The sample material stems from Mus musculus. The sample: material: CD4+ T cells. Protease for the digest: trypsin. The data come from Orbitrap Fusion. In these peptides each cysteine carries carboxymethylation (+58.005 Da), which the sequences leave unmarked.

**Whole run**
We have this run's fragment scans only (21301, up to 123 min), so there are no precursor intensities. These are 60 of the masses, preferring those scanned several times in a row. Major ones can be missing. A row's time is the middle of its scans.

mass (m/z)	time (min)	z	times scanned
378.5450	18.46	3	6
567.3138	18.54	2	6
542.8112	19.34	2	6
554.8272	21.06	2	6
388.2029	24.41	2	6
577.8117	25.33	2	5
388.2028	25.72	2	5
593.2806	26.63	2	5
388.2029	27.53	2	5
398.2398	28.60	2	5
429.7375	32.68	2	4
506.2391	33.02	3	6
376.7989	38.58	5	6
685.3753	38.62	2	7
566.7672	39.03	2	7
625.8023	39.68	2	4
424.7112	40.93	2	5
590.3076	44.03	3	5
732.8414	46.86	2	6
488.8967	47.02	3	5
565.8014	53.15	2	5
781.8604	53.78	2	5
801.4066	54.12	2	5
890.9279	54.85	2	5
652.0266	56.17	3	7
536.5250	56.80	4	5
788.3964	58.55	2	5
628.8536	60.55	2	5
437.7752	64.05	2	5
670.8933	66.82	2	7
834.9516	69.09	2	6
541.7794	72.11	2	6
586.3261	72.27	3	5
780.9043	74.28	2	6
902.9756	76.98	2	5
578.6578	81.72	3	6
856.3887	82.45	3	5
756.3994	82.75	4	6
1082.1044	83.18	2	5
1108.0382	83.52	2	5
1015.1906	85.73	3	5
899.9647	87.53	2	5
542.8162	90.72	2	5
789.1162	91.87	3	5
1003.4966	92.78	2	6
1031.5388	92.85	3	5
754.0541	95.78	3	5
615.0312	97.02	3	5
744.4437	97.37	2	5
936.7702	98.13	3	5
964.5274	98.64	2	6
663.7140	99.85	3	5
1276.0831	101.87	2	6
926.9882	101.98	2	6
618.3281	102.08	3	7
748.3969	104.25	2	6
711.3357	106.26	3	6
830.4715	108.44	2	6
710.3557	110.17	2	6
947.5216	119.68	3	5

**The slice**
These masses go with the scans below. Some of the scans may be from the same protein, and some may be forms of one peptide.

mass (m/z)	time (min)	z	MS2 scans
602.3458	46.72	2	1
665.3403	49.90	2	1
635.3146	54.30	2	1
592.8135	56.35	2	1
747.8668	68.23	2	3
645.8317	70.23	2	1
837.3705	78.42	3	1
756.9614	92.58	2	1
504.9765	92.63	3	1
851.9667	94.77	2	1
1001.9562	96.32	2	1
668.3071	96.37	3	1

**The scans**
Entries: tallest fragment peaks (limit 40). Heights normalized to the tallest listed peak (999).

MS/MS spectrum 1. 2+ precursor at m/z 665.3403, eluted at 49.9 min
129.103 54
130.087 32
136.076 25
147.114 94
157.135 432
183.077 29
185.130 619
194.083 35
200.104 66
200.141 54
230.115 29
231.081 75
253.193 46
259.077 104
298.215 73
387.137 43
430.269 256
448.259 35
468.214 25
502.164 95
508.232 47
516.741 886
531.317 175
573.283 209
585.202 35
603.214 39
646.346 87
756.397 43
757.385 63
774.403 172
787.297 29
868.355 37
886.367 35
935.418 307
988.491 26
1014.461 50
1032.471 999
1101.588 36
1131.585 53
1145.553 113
Plausible peptides:
#1 AILPCQDTPSVK (confident)
Peaks accounted for:
- y1-18, 129.103
- y1-17, 130.087
- y1, 147.114
- a2, 157.135
- b2, 185.130
- internal PC-28, 231.081
- internal PC, 259.077
- b3, 298.215
- internal PCQ, 387.137
- y4, 430.269
- y8(2+), 468.214
- internal PCQD, 502.164
- y9-17(2+), 508.232
- y9(2+), 516.741
- y5, 531.317
- y10(2+), 573.283
- internal PCQDT, 603.214
- y6, 646.346
- y7-18, 756.397
- y7, 774.403
- y8, 935.418
- y9-18, 1014.461
- y9, 1032.471
- y10, 1145.553

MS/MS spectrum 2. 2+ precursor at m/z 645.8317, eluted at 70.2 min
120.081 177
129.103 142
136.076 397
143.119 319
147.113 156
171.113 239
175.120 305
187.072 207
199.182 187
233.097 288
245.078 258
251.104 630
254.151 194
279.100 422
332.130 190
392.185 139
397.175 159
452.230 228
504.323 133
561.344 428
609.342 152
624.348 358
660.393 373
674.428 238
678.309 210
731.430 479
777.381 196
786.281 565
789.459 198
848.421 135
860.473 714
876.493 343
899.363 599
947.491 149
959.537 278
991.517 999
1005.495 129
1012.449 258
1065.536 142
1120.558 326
Plausible peptides:
#1 AVCVEAGMIALR (confident)
Peaks accounted for:
- a2, 143.119
- b2, 171.113
- y1, 175.120
- b3, 332.130
- y6, 660.393
- y7, 731.430
- y8, 860.473
- y9, 959.537
- y10, 1120.558

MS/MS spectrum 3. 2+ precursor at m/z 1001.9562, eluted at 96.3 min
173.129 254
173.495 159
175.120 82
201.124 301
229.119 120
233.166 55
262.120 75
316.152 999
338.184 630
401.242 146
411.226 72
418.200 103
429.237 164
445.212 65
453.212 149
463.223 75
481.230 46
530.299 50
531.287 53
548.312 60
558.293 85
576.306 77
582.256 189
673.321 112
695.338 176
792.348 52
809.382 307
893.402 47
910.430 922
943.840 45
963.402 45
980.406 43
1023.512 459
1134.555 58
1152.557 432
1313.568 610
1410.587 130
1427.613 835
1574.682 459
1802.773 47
Plausible peptides:
#1 SLDLFNCEITNLEDYR (confident)
Peaks accounted for:
- a2, 173.129
- y1, 175.120
- b2, 201.124
- internal LD, 229.119
- internal FN, 262.120
- b3, 316.152
- y2, 338.184
- a4, 401.242
- b4-18, 411.226
- b4, 429.237
- y3, 453.212
- a5, 548.312
- b5-18, 558.293
- b5, 576.306
- y4, 582.256
- b6-17, 673.321
- y5, 695.338
- y6-17, 792.348
- y6, 809.382
- y7-17, 893.402
- y7, 910.430
- b8, 980.406
- y8, 1023.512
- y9-18, 1134.555
- y9, 1152.557
- y10, 1313.568
- y11-17, 1410.587
- y11, 1427.613
- y12, 1574.682

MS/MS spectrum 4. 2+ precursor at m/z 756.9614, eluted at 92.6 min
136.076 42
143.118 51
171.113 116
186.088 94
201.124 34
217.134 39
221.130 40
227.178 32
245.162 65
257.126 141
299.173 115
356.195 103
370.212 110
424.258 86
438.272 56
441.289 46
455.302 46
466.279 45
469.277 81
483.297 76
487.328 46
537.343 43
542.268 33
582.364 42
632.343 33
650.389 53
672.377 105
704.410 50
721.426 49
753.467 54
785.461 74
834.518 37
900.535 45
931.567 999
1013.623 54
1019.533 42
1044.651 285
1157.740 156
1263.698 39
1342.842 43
Plausible peptides:
#1 VAGQLLPLAYNLLK (confident)
Peaks accounted for:
- imm. Y, 136.076
- a2, 143.118
- b2, 171.113
- internal GQ, 186.088
- internal LL, 227.178
- internal AGQ, 257.126
- internal GQL, 299.173
- b4, 356.195
- internal AGQL, 370.212
- y8(2+), 466.279
- b5, 469.277
- y4, 487.328
- b6, 582.364
- y5, 650.389
- internal PLAYNL, 672.377
- y6-17, 704.410
- y6, 721.426
- y7, 834.518
- y8, 931.567
- y9, 1044.651
- y10, 1157.740

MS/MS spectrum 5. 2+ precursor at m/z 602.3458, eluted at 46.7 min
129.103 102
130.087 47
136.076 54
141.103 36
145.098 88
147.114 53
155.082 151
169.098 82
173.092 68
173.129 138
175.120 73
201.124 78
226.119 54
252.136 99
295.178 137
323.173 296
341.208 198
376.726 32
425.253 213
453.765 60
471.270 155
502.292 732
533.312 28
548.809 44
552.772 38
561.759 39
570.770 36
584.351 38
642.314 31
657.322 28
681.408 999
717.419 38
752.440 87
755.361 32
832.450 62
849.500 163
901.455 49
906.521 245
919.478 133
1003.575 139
Plausible peptides:
#1 SLPGPAPLPQAR (confident)
Peaks accounted for:
- internal PA-28, 141.103
- internal PG, 155.082
- internal PA, 169.098
- a2, 173.129
- y1, 175.120
- b2, 201.124
- internal PQ, 226.119
- internal PGP, 252.136
- internal PGPA, 323.173
- y6(2+), 341.208
- y7(2+), 376.726
- y8(2+), 425.253
- y9(2+), 453.765
- y4, 471.270
- y10(2+), 502.292
- internal PGPAPL, 533.312
- y5, 584.351
- y6, 681.408
- y7, 752.440
- y8, 849.500
- y9, 906.521
- y10, 1003.575

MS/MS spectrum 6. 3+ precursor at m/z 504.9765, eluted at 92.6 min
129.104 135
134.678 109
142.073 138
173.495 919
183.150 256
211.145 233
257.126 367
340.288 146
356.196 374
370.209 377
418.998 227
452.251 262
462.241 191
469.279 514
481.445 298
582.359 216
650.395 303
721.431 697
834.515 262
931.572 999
Same neutral mass as scan 4, at another charge and at about the same time. Recurring here: scan 4's b4, b5, b6, y5, y6, y7 and y8.
Plausible peptides:
#1 VAGQLLPLAYNLLK (fairly confident)
Peaks accounted for:
- y1-18, 129.104
- internal LP-28, 183.150
- internal LP, 211.145
- internal AGQ, 257.126
- b4, 356.196
- internal AGQL, 370.209
- b5-17, 452.251
- internal LAYN, 462.241
- b5, 469.279
- b6, 582.359
- y5, 650.395
- y6, 721.431
- y7, 834.515
- y8, 931.572

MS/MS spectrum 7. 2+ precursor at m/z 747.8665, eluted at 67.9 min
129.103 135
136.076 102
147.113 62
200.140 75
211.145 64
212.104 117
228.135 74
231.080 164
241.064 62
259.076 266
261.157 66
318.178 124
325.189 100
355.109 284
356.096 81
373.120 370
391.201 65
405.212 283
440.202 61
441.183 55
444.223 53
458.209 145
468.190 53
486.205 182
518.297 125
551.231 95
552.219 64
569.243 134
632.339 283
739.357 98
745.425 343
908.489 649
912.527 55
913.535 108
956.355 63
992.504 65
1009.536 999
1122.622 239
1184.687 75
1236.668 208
Plausible peptides:
#1 CPNLTYLNLSGNK (confident)
Peaks accounted for:
- y1-18, 129.103
- imm. Y, 136.076
- y1, 147.113
- internal NL-28, 200.140
- internal PN, 212.104
- internal NL, 228.135
- a2, 231.080
- b2-18, 241.064
- b2, 259.076
- y2, 261.157
- y3, 318.178
- internal PNL, 325.189
- b3-18, 355.109
- b3-17, 356.096
- b3, 373.120
- internal YLN, 391.201
- y4, 405.212
- a4, 458.209
- b4-18, 468.190
- b4, 486.205
- y5, 518.297
- b5-18, 569.243
- y6, 632.339
- precursor-17(2+), 739.357
- y7, 745.425
- y8, 908.489
- y9-17, 992.504
- y9, 1009.536
- y10, 1122.622
- y11, 1236.668

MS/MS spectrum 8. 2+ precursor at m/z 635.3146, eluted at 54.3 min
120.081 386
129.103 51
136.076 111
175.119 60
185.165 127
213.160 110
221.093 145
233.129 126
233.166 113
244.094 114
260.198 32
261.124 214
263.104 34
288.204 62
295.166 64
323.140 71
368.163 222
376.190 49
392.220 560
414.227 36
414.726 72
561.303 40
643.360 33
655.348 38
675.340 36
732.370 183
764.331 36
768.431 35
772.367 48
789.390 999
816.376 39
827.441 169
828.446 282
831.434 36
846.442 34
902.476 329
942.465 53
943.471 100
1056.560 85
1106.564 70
Plausible peptides:
#1 YGFIGGNSGELR (confident)
Peaks accounted for:
- imm. F, 120.081
- imm. Y, 136.076
- y1, 175.119
- b2, 221.093
- y2, 288.204
- b3, 368.163
- y5, 561.303
- y6, 675.340
- y7, 732.370
- y8-17, 772.367
- y8, 789.390
- y9, 902.476
- y11, 1106.564

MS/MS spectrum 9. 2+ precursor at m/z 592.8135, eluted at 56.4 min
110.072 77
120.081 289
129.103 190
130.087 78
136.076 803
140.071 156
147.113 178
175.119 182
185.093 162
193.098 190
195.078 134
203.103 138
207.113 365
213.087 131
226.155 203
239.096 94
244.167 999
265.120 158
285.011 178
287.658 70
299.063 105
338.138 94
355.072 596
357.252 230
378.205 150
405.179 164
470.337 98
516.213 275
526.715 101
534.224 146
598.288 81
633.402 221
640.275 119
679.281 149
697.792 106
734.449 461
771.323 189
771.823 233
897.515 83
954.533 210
Plausible peptides:
#1 ETGYTYILPK (confident)
Peaks accounted for:
- y1-18, 129.103
- y1-17, 130.087
- imm. Y, 136.076
- y1, 147.113
- a2, 203.103
- b2-18, 213.087
- y2-18, 226.155
- y2, 244.167
- internal YT, 265.120
- y3, 357.252
- internal TYI, 378.205
- y4, 470.337
- b5-18, 534.224
- y5, 633.402
- y6, 734.449
- y7, 897.515
- y8, 954.533

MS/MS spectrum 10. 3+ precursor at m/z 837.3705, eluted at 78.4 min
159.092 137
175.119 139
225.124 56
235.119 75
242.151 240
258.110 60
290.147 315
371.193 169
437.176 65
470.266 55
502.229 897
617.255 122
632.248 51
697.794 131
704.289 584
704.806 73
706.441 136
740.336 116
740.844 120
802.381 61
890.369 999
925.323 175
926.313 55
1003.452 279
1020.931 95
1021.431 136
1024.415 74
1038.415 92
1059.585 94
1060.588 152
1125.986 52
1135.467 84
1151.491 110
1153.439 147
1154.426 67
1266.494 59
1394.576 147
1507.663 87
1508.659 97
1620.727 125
Plausible peptides:
#1 LQEVPHEGPMCDLLWSDPDDR (confident)
Peaks accounted for:
- imm. W, 159.092
- y1, 175.119
- b2-17, 225.124
- internal PH, 235.119
- b2, 242.151
- internal QE, 258.110
- y2, 290.147
- b3, 371.193
- y7-17(2+), 437.176
- b4, 470.266
- y4, 502.229
- y5, 617.255
- b12(2+), 697.794
- y6, 704.289
- y7, 890.369
- y8, 1003.452
- y17(2+), 1020.931
- y17(2+) M+1, 1021.431
- y19-18(2+), 1125.986
- b12, 1394.576
- b13, 1507.663
- b13 M+1, 1508.659

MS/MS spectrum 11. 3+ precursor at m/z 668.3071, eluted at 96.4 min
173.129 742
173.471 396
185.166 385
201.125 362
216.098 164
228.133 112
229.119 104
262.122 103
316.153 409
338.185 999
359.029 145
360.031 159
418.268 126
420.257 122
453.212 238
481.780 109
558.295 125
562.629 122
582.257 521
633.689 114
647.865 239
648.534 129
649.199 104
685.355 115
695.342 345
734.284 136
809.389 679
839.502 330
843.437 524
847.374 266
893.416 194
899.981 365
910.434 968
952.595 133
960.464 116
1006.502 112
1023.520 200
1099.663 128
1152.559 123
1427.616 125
Same neutral mass as scan 3, at another charge and at about the same time. Recurring here: scan 3's y3, y4, y5, y6, y7, y8, y9 and y11.
Plausible peptides:
#1 SLDLFNCEITNLEDYR (confident)
Peaks accounted for:
- a2, 173.129
- b2, 201.125
- internal TN, 216.098
- internal LD, 229.119
- internal FN, 262.122
- b3, 316.153
- y2, 338.185
- y3, 453.212
- b5-18, 558.295
- y4, 582.257
- y5, 695.342
- y6, 809.389
- y7-17, 893.416
- y7, 910.434
- y8, 1023.520
- y9, 1152.559
- y11, 1427.616

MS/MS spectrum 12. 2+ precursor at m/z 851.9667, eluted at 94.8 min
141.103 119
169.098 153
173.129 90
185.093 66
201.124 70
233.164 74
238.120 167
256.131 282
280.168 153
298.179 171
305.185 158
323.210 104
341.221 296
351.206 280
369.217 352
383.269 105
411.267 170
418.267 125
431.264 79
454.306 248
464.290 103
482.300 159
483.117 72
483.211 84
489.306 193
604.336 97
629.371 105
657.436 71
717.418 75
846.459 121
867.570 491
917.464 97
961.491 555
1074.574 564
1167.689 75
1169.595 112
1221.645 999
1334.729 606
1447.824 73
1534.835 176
Plausible peptides:
#1 APSIIFIDELDAIGTK (confident)
Peaks accounted for:
- a2, 141.103
- b2, 169.098
- internal SI-28, 173.129
- internal PS, 185.093
- internal SI, 201.124
- b3-18, 238.120
- b3, 256.131
- internal PSI-18, 280.168
- internal PSI, 298.179
- y3, 305.185
- a4, 341.221
- b4-18, 351.206
- b4, 369.217
- y4, 418.267
- a5, 454.306
- b5-18, 464.290
- b5, 482.300
- y5, 489.306
- y6, 604.336
- b6, 629.371
- y7, 717.418
- y8, 846.459
- y9, 961.491
- y10, 1074.574
- y11, 1221.645
- y12, 1334.729
- y13, 1447.824
- y14, 1534.835

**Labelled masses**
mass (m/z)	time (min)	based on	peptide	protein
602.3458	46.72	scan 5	SLPGPAPLPQAR	Tbc1d10c
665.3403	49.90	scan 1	AILPCQDTPSVK	Lta4h
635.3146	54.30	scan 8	YGFIGGNSGELR	Tbc1d10c
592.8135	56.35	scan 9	ETGYTYILPK	Prpf8
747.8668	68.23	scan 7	CPNLTYLNLSGNK	Anp32e
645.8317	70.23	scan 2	AVCVEAGMIALR	Psmc3
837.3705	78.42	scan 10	LQEVPHEGPMCDLLWSDPDDR	Ppp2ca (or a close relative)
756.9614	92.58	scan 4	VAGQLLPLAYNLLK	Hpf1
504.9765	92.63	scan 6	VAGQLLPLAYNLLK	Hpf1
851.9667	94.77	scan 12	APSIIFIDELDAIGTK	Psmc3
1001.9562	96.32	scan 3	SLDLFNCEITNLEDYR	Anp32e
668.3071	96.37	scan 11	SLDLFNCEITNLEDYR	Anp32e

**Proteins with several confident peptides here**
- Scans 2 and 12: 2 peptides of 26S proteasome regulatory subunit 6A (Psmc3, O88685). These scans cover residues 282-297 and 401-412 of its 442 residues.
- Scans 3, 7 and 11: 2 peptides of Acidic leucine-rich nuclear phosphoprotein 32 family member E (Anp32e, P97822). These scans cover residues 87-99 and 117-132 of its 260 residues.
- Scans 5 and 8: 2 peptides of Carabin (Tbc1d10c, Q8C9V1). These scans cover residues 38-49 and 354-365 of its 444 residues.